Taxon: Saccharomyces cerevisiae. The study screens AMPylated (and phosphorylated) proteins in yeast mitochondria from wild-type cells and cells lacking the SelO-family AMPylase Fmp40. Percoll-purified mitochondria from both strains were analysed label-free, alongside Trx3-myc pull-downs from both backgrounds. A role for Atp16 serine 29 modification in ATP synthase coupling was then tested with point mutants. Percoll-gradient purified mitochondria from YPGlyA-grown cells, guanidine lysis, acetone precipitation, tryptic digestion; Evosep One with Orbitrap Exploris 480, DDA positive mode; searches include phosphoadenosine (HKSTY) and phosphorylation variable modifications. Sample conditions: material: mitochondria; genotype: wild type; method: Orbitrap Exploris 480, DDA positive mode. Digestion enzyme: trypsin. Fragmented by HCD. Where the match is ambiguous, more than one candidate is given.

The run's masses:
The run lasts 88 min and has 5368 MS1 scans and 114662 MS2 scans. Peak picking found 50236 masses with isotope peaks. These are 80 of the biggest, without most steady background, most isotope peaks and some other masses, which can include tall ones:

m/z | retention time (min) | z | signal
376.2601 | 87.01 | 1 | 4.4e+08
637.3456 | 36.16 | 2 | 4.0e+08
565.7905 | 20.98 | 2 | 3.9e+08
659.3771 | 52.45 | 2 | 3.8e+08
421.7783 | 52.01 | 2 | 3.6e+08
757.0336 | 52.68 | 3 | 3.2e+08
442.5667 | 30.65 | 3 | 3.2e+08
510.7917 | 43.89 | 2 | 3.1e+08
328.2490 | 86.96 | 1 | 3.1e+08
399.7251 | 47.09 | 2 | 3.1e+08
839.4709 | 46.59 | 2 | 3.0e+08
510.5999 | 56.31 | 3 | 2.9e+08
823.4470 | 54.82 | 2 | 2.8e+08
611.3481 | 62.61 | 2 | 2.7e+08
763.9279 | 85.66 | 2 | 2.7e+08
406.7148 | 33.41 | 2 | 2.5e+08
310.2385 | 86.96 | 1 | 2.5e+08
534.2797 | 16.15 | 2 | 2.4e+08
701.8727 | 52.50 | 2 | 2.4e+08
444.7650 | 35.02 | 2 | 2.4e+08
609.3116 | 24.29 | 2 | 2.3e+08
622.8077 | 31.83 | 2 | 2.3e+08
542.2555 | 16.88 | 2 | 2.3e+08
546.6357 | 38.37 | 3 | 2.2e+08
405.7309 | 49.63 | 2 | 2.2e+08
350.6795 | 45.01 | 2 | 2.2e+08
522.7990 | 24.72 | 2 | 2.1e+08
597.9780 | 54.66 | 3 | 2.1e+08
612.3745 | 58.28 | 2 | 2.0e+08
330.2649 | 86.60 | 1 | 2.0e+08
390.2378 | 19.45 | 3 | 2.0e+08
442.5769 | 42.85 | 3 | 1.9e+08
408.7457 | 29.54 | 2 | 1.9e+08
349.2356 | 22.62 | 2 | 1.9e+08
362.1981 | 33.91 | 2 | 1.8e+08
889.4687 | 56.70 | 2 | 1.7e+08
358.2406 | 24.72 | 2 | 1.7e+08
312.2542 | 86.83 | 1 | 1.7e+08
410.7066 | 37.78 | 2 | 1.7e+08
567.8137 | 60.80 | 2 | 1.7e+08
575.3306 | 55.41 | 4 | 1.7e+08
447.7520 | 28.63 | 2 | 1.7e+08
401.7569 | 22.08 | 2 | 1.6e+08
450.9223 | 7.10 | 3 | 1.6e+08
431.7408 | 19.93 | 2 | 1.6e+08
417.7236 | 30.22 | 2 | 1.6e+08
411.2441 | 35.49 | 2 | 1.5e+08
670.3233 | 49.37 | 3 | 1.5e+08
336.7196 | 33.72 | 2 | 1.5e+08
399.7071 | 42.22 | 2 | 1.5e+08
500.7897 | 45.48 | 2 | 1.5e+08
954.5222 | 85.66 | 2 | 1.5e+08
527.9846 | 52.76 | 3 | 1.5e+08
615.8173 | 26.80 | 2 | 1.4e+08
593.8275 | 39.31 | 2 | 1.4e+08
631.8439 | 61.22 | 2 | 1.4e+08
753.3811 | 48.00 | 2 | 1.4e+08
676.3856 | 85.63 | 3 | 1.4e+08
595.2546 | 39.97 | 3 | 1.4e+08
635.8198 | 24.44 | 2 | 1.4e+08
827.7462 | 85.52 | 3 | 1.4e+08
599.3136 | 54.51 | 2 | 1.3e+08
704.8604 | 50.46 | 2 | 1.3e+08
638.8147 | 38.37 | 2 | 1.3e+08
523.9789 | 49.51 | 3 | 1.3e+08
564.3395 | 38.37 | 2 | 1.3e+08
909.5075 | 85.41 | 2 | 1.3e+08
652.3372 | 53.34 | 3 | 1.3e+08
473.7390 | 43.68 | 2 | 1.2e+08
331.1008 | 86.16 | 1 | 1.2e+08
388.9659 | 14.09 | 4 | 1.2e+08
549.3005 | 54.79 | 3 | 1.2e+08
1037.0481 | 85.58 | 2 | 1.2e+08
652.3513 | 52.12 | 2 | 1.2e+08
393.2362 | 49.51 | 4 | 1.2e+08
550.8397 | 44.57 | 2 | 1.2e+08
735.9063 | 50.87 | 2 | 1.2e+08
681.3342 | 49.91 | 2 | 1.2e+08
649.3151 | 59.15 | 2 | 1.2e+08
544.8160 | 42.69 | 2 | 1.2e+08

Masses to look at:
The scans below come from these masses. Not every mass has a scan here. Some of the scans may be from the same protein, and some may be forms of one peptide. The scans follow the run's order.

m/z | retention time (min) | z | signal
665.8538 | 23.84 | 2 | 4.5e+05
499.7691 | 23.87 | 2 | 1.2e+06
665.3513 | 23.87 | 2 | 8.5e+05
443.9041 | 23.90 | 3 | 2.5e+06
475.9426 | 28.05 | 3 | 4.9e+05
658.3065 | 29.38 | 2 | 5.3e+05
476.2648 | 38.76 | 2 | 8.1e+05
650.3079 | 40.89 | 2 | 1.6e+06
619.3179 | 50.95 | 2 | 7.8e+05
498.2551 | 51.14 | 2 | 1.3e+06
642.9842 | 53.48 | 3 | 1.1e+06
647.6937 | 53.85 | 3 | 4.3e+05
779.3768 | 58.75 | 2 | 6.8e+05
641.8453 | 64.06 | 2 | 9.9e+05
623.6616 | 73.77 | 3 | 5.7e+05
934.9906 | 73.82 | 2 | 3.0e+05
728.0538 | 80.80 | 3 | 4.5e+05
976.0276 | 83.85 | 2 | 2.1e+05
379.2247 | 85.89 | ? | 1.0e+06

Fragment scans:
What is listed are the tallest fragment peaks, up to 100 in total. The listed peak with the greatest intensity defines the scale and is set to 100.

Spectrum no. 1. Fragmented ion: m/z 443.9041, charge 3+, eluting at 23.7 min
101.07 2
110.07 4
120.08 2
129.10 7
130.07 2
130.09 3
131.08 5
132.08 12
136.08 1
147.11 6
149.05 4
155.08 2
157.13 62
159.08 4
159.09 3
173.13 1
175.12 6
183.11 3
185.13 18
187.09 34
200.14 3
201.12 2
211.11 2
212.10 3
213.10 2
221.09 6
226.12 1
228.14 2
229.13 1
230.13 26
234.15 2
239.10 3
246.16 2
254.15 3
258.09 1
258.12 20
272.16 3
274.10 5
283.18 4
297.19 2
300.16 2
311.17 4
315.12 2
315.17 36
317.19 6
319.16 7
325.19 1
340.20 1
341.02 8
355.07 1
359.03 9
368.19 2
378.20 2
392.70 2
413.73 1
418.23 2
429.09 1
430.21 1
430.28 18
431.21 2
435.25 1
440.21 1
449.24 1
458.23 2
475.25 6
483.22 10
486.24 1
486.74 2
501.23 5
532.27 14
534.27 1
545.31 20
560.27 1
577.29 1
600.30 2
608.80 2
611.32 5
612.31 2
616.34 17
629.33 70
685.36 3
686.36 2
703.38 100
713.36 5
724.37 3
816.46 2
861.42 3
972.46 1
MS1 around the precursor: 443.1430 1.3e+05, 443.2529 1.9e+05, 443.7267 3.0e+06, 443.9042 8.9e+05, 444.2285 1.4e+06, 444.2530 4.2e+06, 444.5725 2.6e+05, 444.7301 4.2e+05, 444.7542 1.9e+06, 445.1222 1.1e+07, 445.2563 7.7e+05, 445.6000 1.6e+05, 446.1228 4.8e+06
Assigned peaks: 147.11 y1 +K; 234.15 y2 +S; 378.20 y4 +GS; 449.24 y5 +A; 577.29 y6 +Q; 724.37 y7 +F; 861.42 y8 +H; 431.21 y8++; 608.80 y11++ +NLQ; 228.14 b2 +LN; 129.10 y1-H2O; 130.09 y1-NH3; 560.27 y6-NH3; 972.46 y9-NH3; 486.24 y9-H2O++; 486.74 y9-NH3++; 600.30 y11-NH3++; 211.11 b2-NH3; 368.19 b6-H2O++; 200.14 a2; 101.07 immonium Q; 110.07 immonium H; 120.08 immonium F
Plausible peptides:
#1 LNLQHFQAGSSK (strong)
Protein: Mitochondrial RNA-splicing protein MRS1 (MRS1, P07266)
Probably co-isolated: AWPGGVGDK, charge 2, m/z 443.73; its peaks: 258.12 b2; 319.16 y3; 418.23 y4; 475.25 y5; 532.27 y6; 629.33 y7

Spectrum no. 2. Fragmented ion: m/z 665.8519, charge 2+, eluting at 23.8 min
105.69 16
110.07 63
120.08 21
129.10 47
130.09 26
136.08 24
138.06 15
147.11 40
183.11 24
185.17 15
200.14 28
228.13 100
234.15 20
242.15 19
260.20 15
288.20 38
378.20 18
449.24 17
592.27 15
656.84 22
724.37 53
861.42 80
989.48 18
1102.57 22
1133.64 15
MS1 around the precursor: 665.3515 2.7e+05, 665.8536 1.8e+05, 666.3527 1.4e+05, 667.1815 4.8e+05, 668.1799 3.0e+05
Assigned peaks: 147.11 y1 +K; 234.15 y2 +S; 378.20 y4 +GS; 449.24 y5 +A; 724.37 y7 +FQ; 861.42 y8 +H; 989.48 y9 +Q; 1102.57 y10 +L; 228.13 b2 +LN; 129.10 y1-H2O; 130.09 y1-NH3; 200.14 a2; 656.84 prec-NH3++; 242.15 int LQ; 110.07 immonium H; 120.08 immonium F
Plausible peptides:
#1 LNLQHFQAGSSK selected as M+1 (very strong)
Protein: Mitochondrial RNA-splicing protein MRS1 (MRS1, P07266)

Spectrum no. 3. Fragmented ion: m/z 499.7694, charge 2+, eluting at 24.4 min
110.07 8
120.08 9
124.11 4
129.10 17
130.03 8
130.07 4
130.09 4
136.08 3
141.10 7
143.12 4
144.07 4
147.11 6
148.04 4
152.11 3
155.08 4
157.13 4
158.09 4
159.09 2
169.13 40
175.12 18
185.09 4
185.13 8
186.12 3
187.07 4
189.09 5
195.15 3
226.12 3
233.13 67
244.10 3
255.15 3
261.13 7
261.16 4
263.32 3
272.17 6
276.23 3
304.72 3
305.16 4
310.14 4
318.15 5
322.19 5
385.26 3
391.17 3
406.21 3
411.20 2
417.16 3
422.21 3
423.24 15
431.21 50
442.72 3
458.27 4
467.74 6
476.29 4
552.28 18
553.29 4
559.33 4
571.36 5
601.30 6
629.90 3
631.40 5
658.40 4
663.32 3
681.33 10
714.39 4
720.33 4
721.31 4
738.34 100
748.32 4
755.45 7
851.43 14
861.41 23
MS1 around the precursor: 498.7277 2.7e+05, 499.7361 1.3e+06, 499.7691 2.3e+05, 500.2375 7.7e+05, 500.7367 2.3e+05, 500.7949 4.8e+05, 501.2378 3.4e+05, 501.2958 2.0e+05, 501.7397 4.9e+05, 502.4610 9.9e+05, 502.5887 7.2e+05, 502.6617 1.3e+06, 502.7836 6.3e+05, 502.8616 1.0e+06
Assigned peaks: 175.12 y1 +R; 272.17 y2 +P; 458.27 y4 +SV; 571.36 y5 +I; 658.40 y6 +S; 755.45 y7 +P; 244.10 b2 +EN; 158.09 y1-NH3; 255.15 y2-NH3
Plausible peptides:
#1 ENPSISVPR (strong)
Protein: Mitochondrial RNA-splicing protein MRS1 (MRS1, P07266)

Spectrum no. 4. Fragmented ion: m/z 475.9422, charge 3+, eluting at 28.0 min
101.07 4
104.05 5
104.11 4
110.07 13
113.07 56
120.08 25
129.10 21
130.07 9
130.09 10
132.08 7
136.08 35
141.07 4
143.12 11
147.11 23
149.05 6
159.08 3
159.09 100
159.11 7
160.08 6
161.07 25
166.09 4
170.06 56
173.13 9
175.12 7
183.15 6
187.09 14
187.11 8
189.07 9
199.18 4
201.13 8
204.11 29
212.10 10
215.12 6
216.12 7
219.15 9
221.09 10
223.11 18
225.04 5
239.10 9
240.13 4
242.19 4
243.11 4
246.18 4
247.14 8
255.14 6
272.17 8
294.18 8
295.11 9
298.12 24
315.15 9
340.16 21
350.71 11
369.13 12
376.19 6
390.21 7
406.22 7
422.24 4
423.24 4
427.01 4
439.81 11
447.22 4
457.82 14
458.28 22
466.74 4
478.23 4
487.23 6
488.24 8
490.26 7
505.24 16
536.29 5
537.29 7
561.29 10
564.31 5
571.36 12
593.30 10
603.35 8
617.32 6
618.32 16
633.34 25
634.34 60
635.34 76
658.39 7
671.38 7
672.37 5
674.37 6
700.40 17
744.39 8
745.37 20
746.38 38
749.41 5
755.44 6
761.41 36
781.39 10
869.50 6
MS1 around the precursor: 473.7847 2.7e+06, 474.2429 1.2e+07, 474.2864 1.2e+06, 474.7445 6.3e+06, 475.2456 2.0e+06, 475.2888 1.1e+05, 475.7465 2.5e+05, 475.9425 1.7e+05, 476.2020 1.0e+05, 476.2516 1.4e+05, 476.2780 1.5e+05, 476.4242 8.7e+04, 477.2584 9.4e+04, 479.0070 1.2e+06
Compared with scan 3, the neutral mass is about 427.28 Da heavier. Shared peaks include scan 3's y1, y2, y4, y5, y6 and y7. Shifted by that mass: scan 3's b2 to 671.38 (b6 here).
Assigned peaks: 175.12 y1 +R; 272.17 y2 +P; 458.28 y4 +SV; 571.36 y5 +I; 658.39 y6 +S; 755.44 y7 +P; 869.50 y8 +N; 187.11 b2 +VS; 671.38 b6; 255.14 y2-NH3; 159.11 a2
Plausible peptides:
#1 VSLKENPSISVPR (strong)
Protein: Mitochondrial RNA-splicing protein MRS1 (MRS1, P07266)

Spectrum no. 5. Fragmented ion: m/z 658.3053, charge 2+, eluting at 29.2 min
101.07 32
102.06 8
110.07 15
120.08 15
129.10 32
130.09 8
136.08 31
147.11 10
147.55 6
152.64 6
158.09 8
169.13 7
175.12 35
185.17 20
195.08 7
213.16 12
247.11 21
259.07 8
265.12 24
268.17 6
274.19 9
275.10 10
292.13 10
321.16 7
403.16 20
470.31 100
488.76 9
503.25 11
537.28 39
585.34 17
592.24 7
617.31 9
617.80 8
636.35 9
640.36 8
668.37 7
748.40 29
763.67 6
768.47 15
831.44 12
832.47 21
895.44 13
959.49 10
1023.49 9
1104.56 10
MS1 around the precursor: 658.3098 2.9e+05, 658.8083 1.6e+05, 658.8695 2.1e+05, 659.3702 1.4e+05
Assigned peaks: 175.12 y1 +R; 274.19 y2 +V; 470.31 y4 +PV; 585.34 y5 +D; 748.40 y6 +Y; 895.44 y7 +M[Oxidation]; 1023.49 y8 +Q; 158.09 y1-NH3; 831.44 y7-CH4SO; 959.49 y8-CH4SO; 503.25 y8-H2O++; 275.10 b2-H2O; 403.16 b3-H2O; 102.06 a1; 265.12 a2; 292.13 int YQ; 101.07 immonium Q; 136.08 immonium Y
Plausible peptides:
#1 EYQM[Oxidation]YDPVVR (very strong)
Protein: Mitochondrial RNA-splicing protein MRS1 (MRS1, P07266)

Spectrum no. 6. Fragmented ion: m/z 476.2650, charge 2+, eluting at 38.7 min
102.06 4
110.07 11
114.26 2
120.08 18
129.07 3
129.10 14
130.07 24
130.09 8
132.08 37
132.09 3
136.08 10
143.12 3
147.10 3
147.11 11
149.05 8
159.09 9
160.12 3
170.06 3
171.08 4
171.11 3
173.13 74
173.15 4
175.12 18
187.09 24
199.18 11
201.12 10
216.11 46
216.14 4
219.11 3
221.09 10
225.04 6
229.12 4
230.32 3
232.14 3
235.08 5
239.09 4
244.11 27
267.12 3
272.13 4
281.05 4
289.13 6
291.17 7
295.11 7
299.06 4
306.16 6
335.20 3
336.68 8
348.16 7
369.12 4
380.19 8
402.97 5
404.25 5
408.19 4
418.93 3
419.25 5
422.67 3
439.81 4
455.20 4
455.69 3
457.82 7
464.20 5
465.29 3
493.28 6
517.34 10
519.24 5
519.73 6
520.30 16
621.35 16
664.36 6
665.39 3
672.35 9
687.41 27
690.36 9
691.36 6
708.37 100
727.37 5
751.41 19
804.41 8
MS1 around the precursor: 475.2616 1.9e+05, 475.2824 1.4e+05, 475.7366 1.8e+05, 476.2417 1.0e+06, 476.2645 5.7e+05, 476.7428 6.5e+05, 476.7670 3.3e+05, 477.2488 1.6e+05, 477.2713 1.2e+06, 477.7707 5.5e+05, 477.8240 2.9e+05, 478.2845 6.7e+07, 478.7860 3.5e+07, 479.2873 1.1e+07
Assigned peaks: 147.11 y1 +K; 291.17 y3 +GS; 404.25 y4 +L; 517.34 y5 +I; 751.41 y7 +SM[Oxidation]; 201.12 b2 +SL; 129.10 y1-H2O; 130.09 y1-NH3; 687.41 y7-CH4SO; 173.13 a2
Plausible peptides:
#1 SLSM[Oxidation]ILGSK (very strong)
Protein: Mitochondrial RNA-splicing protein MRS1 (MRS1, P07266)
Probably co-isolated: GWSTTIMR, charge 2, m/z 476.24; its peaks: 175.12 y1; 244.11 b2; 306.16 y2; 419.25 y3; 520.30 y4; 621.35 y5; 708.37 y6

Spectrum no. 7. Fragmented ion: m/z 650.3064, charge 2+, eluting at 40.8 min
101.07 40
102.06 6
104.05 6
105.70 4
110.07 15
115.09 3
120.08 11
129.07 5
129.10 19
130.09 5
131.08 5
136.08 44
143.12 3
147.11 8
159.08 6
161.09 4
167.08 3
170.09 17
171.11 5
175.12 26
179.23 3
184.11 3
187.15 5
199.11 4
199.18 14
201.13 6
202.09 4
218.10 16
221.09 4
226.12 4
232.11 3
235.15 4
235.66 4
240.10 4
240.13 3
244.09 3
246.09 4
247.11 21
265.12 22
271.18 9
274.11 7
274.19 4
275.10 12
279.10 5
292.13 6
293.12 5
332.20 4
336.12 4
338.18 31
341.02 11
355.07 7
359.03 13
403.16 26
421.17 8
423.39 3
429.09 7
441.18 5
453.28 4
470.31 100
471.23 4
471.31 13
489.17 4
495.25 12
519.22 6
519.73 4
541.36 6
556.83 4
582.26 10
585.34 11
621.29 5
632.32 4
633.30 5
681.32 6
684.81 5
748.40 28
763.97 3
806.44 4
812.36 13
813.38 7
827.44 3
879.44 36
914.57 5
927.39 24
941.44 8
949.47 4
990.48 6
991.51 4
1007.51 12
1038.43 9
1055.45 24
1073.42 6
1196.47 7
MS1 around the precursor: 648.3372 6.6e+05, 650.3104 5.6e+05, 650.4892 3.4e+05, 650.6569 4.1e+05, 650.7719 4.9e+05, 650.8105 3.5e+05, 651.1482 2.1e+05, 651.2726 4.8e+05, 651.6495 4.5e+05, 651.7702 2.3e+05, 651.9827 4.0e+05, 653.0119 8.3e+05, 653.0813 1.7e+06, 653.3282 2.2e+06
Against scan 5, the neutral mass is about 16.00 Da lighter. Recurring here: scan 5's y1, y2, y4, y5 and y6. Shifted by that mass: scan 5's y7 to 879.44, y8 to 1007.51.
Assigned peaks: 175.12 y1 +R; 274.19 y2 +V; 470.31 y4 +PV; 585.34 y5 +D; 748.40 y6 +Y; 879.44 y7 +M; 1007.51 y8 +Q; 293.12 b2 +EY; 421.17 b3 +Q; 453.28 y4-NH3; 990.48 y8-NH3; 495.25 y8-H2O++; 275.10 b2-H2O; 403.16 b3-H2O; 102.06 a1; 265.12 a2; 101.07 immonium Q; 104.05 immonium M; 136.08 immonium Y
Plausible peptides:
#1 EYQMYDPVVR (very strong)
Protein: Mitochondrial RNA-splicing protein MRS1 (MRS1, P07266)
Probably co-isolated: NMQDMVEDYR, charge 2, m/z 650.77; its peaks: 246.09 b2; 338.18 y2; 582.26 y4; 681.32 y5; 812.36 y6; 927.39 y7; 1055.45 y8

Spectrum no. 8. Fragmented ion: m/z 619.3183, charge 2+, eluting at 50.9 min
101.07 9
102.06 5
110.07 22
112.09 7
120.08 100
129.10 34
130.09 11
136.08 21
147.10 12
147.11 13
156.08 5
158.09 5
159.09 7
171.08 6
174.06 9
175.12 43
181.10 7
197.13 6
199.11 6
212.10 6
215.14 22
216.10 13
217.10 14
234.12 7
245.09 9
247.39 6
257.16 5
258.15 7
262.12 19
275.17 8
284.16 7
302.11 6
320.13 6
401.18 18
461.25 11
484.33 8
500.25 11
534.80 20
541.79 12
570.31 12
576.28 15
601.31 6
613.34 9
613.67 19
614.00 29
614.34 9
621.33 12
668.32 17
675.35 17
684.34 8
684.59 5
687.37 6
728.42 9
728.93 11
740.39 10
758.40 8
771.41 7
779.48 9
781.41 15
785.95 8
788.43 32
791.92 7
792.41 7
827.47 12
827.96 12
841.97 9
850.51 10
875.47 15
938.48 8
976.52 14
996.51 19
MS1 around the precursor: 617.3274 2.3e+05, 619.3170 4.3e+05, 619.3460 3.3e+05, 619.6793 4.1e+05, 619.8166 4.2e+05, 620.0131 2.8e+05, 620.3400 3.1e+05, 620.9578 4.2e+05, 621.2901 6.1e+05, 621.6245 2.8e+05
Assigned peaks: 147.11 y1 +K; 275.17 y2 +Q; 461.25 y3 +W; 576.28 y4 +D; 675.35 y5 +V; 788.43 y6 +L; 875.47 y7 +S; 976.52 y8 +T; 262.12 b2 +FN; 129.10 y1-H2O; 130.09 y1-NH3; 257.16 y2-H2O; 258.15 y2-NH3; 771.41 y6-NH3; 245.09 b2-NH3; 234.12 a2; 401.18 int VDW; 101.07 immonium Q; 120.08 immonium F; 159.09 immonium W
Plausible peptides:
#1 FNTSLVDWQK (very strong)
Protein: Mitochondrial RNA-splicing protein MRS1 (MRS1, P07266)

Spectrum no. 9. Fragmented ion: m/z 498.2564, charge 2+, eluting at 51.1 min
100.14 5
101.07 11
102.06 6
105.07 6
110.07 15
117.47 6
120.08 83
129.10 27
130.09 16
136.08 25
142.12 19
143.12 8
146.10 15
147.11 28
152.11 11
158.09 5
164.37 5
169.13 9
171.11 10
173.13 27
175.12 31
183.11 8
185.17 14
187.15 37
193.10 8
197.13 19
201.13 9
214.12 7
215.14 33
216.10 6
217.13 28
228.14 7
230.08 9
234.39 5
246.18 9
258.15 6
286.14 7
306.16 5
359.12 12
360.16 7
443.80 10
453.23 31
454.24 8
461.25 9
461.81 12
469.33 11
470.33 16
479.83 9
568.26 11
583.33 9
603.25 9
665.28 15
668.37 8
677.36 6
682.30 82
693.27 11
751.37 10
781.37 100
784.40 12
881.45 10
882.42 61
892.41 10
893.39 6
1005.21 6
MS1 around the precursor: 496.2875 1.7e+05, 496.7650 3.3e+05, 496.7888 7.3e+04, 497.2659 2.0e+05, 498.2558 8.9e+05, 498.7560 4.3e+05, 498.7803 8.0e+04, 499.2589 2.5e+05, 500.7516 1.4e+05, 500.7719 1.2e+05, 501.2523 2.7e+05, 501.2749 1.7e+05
Assigned peaks: 175.12 y1 +R; 306.16 y2 +M; 453.23 y3 +F; 568.26 y4 +D; 682.30 y5 +N; 781.37 y6 +V; 882.42 y7 +T; 215.14 b2 +LT; 158.09 y1-NH3; 665.28 y5-NH3; 197.13 b2-H2O; 187.15 a2; 173.13 int TV-CO; 183.11 int TV-H2O; 201.13 int TV; 214.12 int VN; 230.08 int ND; 120.08 immonium F
Plausible peptides:
#1 LTVNDFMR (very strong)
Protein: Mitochondrial aspartate-glutamate transporter AGC1 (AGC1, Q12482)

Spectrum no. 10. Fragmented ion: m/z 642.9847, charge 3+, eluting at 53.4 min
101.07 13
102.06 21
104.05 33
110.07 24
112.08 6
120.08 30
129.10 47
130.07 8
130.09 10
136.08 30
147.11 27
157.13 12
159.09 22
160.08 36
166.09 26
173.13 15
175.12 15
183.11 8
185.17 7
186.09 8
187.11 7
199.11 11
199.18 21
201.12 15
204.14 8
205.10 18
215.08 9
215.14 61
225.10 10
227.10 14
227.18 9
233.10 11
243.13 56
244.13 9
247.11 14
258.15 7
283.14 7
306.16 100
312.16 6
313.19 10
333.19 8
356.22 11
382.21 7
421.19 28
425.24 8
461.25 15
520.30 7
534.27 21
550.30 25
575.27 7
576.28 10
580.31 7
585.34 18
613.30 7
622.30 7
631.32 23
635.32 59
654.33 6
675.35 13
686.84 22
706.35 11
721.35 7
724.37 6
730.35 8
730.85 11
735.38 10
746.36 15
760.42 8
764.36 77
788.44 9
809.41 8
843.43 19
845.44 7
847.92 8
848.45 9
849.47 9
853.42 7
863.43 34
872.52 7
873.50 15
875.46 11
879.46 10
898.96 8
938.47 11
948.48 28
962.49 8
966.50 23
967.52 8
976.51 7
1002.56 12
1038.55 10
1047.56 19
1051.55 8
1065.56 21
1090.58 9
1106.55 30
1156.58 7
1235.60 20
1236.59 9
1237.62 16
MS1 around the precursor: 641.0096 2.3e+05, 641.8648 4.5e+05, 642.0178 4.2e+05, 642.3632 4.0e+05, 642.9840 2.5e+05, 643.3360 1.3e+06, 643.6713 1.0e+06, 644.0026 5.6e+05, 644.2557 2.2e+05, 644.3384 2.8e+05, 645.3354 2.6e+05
Relative to scan 8, this peptide measures about 689.31 Da heavier. Recurring here: that scan's y1, y3, y4, y5, y6, y7 and y8.
Assigned peaks: 147.11 y1 +K; 461.25 y3 +WQ; 576.28 y4 +D; 675.35 y5 +V; 788.44 y6 +L; 875.46 y7 +S; 976.51 y8 +T; 1237.62 y10 +FN; 847.92 y14++; 233.10 b2 +MT; 129.10 y1-H2O; 130.09 y1-NH3; 258.15 y2-NH3; 215.08 b2-H2O; 205.10 a2; 101.07 immonium Q; 104.05 immonium M; 120.08 immonium F; 159.09 immonium W
Plausible peptides:
#1 MTVDDKFNTSLVDWQK (very strong)
Protein: Mitochondrial RNA-splicing protein MRS1 (MRS1, P07266)

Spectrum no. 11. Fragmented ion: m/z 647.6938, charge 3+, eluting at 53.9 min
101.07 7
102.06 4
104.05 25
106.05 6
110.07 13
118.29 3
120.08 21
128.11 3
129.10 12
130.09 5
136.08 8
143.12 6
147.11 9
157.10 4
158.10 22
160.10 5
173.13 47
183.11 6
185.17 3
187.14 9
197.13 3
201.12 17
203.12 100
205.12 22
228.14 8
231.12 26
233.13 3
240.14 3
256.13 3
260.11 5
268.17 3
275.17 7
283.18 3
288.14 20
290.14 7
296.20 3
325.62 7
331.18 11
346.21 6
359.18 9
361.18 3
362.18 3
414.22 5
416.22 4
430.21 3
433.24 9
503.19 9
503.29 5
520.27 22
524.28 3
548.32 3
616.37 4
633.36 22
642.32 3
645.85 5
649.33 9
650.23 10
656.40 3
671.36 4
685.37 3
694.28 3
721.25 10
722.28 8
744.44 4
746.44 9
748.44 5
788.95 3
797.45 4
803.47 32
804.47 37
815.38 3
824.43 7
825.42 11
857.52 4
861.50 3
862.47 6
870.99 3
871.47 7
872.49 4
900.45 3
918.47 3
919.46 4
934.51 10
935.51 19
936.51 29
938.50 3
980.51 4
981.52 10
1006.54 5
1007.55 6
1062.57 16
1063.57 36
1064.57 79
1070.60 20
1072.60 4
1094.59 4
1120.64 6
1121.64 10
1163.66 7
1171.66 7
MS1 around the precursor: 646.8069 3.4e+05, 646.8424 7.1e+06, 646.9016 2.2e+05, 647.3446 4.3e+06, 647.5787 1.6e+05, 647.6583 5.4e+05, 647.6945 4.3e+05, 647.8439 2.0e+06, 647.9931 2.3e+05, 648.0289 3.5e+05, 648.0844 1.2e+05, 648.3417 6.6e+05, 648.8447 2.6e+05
Assigned peaks: 503.29 y4; 616.37 y5 +I; 744.44 y6 +Q; 872.49 y7 +Q; 1070.60 y9 +PT; 1171.66 y10 +T; 797.45 y14++; 201.12 b2 +SI; 520.27 b5 +FTA; 633.36 b6 +L; 871.47 b8 +HT; 645.85 y11-H2O++; 862.47 y15-NH3++; 183.11 b2-H2O; 173.13 a2; 101.07 immonium Q; 110.07 immonium H; 120.08 immonium F
Plausible peptides:
#1 SIFTALHTPTQQIQLSR (very strong)
Protein: ERMES regulator 1 (MCO6, Q3E828)

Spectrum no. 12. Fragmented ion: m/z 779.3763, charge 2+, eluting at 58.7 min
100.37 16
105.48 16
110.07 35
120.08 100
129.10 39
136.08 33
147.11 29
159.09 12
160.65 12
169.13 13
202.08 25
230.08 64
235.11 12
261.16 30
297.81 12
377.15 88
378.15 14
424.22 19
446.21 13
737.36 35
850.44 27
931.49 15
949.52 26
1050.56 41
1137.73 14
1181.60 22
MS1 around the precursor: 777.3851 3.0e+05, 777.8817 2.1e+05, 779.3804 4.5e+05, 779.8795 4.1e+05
Assigned peaks: 147.11 y1 +K; 261.16 y2 +N; 424.22 y3 +Y; 737.36 y6 +NAQ; 850.44 y7 +L; 949.52 y8 +V; 1050.56 y9 +T; 1181.60 y10 +M; 230.08 b2 +ND; 377.15 b3 +F; 129.10 y1-H2O; 202.08 a2; 120.08 immonium F; 136.08 immonium Y
Plausible peptides:
#1 NDFMTVLNAQYNK (very strong)
Protein: Mitochondrial aspartate-glutamate transporter AGC1 (AGC1, Q12482)

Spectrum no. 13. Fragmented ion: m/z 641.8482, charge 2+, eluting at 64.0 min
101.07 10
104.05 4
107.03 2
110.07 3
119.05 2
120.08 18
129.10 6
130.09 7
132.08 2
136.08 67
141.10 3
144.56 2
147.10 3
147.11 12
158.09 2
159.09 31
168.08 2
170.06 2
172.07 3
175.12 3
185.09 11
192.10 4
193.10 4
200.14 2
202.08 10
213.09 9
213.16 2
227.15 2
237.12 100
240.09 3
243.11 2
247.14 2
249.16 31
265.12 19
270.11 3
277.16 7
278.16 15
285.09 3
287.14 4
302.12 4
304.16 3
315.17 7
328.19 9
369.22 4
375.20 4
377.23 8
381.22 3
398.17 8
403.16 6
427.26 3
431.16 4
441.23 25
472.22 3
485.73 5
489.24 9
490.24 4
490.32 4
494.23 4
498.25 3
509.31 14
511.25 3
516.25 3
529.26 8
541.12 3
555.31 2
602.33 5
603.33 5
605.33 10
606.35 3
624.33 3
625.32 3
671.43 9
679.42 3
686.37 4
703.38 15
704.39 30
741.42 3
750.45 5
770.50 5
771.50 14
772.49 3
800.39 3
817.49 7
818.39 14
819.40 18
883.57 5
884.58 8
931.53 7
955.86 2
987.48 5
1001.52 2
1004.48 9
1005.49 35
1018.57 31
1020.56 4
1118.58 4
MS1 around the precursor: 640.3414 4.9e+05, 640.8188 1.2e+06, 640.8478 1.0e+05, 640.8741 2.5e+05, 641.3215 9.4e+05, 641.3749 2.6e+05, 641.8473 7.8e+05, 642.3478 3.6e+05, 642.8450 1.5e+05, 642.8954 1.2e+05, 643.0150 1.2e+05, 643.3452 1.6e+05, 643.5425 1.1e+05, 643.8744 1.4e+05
Assigned peaks: 147.11 y1 +K; 278.16 y2 +M; 377.23 y3 +V; 490.32 y4 +I; 605.33 y5 +D; 704.39 y6 +V; 817.49 y7 +L; 931.53 y8 +N; 1018.57 y9 +S; 265.12 b2 +TY; 129.10 y1-H2O; 130.09 y1-NH3; 1001.52 y9-NH3; 1118.58 b10-H2O; 237.12 a2; 315.17 int SNL; 328.19 int LVD; 427.26 int VDIV; 104.05 immonium M; 136.08 immonium Y
Plausible peptides:
#1 TYSNLVDIVMK (strong)
Protein: Mitochondrial RNA-splicing protein MRS1 (MRS1, P07266)

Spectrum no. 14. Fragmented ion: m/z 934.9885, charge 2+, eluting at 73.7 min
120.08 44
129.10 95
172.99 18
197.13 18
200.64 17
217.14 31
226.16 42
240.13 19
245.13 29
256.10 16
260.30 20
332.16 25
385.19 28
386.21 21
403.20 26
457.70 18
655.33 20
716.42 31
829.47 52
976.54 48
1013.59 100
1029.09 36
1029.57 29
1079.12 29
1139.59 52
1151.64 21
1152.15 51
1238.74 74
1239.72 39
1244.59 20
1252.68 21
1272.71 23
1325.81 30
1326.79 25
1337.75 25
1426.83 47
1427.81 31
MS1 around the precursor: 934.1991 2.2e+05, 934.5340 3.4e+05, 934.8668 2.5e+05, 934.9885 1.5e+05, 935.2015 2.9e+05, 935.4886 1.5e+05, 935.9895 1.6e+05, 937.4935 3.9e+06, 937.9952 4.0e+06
Assigned peaks: 829.47 y7; 976.54 y8 +F; 1139.59 y9 +Y; 1252.68 y10 +I; 129.10 y1-H2O; 120.08 immonium F
Plausible peptides:
#1 DVPFSAIYFPTYAHLK (strong)
Protein: Mitochondrial aspartate-glutamate transporter AGC1 (AGC1, Q12482)

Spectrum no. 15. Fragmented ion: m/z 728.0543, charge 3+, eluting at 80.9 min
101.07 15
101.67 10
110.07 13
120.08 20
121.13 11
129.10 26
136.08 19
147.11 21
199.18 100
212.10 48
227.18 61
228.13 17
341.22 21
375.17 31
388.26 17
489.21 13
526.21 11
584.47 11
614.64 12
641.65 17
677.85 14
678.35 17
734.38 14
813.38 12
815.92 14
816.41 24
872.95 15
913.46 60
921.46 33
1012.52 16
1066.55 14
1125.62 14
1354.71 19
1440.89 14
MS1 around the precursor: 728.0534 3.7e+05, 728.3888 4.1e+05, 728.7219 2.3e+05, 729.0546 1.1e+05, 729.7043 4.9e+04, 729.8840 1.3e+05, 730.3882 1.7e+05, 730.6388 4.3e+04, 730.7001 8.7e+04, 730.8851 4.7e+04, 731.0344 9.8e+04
Assigned peaks: 147.11 y1 +K; 388.26 y3 +LQ; 913.46 y7; 1012.52 y8 +V; 1125.62 y9 +L; 677.85 y11++ +ND; 734.38 y12++ +L; 815.92 y13++ +Y; 872.95 y14++ +N; 921.46 y15++ +P; 614.64 y15+++; 227.18 b2 +IL; 341.22 b3 +N; 129.10 y1-H2O; 199.18 a2; 212.10 int NP; 228.13 int LN; 375.17 int PNY; 489.21 int NPNY; 526.21 int HQME; 101.07 immonium Q; 110.07 immonium H; 136.08 immonium Y; 678.35 y11++ iso1
Plausible peptides:
#1 ILNPNYLNDLVHQMELQK (very strong)
Protein: Mitochondrial aspartate-glutamate transporter AGC1 (AGC1, Q12482)

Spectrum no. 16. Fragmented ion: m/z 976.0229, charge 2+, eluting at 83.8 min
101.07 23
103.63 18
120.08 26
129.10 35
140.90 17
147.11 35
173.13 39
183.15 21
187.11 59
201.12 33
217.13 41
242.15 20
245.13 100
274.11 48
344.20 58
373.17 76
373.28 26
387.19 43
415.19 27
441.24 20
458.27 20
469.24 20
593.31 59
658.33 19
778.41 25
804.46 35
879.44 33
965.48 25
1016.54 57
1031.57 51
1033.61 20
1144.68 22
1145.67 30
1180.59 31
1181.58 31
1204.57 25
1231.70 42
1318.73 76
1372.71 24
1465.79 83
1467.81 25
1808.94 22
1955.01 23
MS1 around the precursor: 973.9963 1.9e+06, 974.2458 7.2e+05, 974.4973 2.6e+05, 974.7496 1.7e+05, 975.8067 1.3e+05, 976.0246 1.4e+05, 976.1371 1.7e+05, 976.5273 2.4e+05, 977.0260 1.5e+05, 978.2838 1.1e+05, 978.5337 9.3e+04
Assigned peaks: 147.11 y1 +K; 373.28 y3 +LL; 804.46 y7; 1031.57 y9 +NL; 1144.68 y10 +L; 1231.70 y11 +S; 1318.73 y12 +S; 1465.79 y13 +F; 187.11 b2 +VS; 373.17 b4 +AD; 129.10 y1-H2O; 274.11 int SAD; 387.19 int SADI; 120.08 immonium F; 1145.67 y10 iso1
Plausible peptides:
#1 VSADIFSSLNLSNTELLK (very strong)
Protein: Mitochondrial aspartate-glutamate transporter AGC1 (AGC1, Q12482)

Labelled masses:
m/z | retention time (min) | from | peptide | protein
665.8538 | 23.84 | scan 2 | LNLQHFQAGSSK selected as M+1 | MRS1
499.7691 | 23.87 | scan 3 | ENPSISVPR | MRS1
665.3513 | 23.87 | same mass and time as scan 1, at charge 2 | LNLQHFQAGSSK | MRS1
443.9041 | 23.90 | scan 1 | LNLQHFQAGSSK | MRS1
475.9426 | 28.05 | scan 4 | VSLKENPSISVPR | MRS1
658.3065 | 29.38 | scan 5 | EYQM[Oxidation]YDPVVR | MRS1
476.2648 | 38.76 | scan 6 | SLSM[Oxidation]ILGSK | MRS1
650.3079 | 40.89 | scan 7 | EYQMYDPVVR | MRS1
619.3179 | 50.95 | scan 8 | FNTSLVDWQK | MRS1
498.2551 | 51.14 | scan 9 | LTVNDFMR | AGC1
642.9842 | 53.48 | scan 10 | MTVDDKFNTSLVDWQK | MRS1
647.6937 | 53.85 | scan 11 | SIFTALHTPTQQIQLSR | MCO6
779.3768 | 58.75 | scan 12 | NDFMTVLNAQYNK | AGC1
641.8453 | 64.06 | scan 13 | TYSNLVDIVMK | MRS1
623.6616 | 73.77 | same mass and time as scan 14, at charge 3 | DVPFSAIYFPTYAHLK | AGC1
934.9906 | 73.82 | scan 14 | DVPFSAIYFPTYAHLK | AGC1
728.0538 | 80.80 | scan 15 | ILNPNYLNDLVHQMELQK | AGC1
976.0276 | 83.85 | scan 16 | VSADIFSSLNLSNTELLK | AGC1
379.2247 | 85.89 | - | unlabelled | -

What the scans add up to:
- Scans 1, 2, 3, 4, 5, 6, 7, 8, 10 and 13: 8 peptides of Mitochondrial RNA-splicing protein MRS1 (MRS1, P07266). These scans cover residues 28-36, 88-103, 211-233, 313-323 and 345-356 of its 363 residues.
- Scans 9, 12, 14, 15 and 16: 5 peptides of Mitochondrial aspartate-glutamate transporter AGC1 (AGC1, Q12482). These scans cover residues 292-309, 359-371, 495-512, 605-612 and 693-708 of its 902 residues.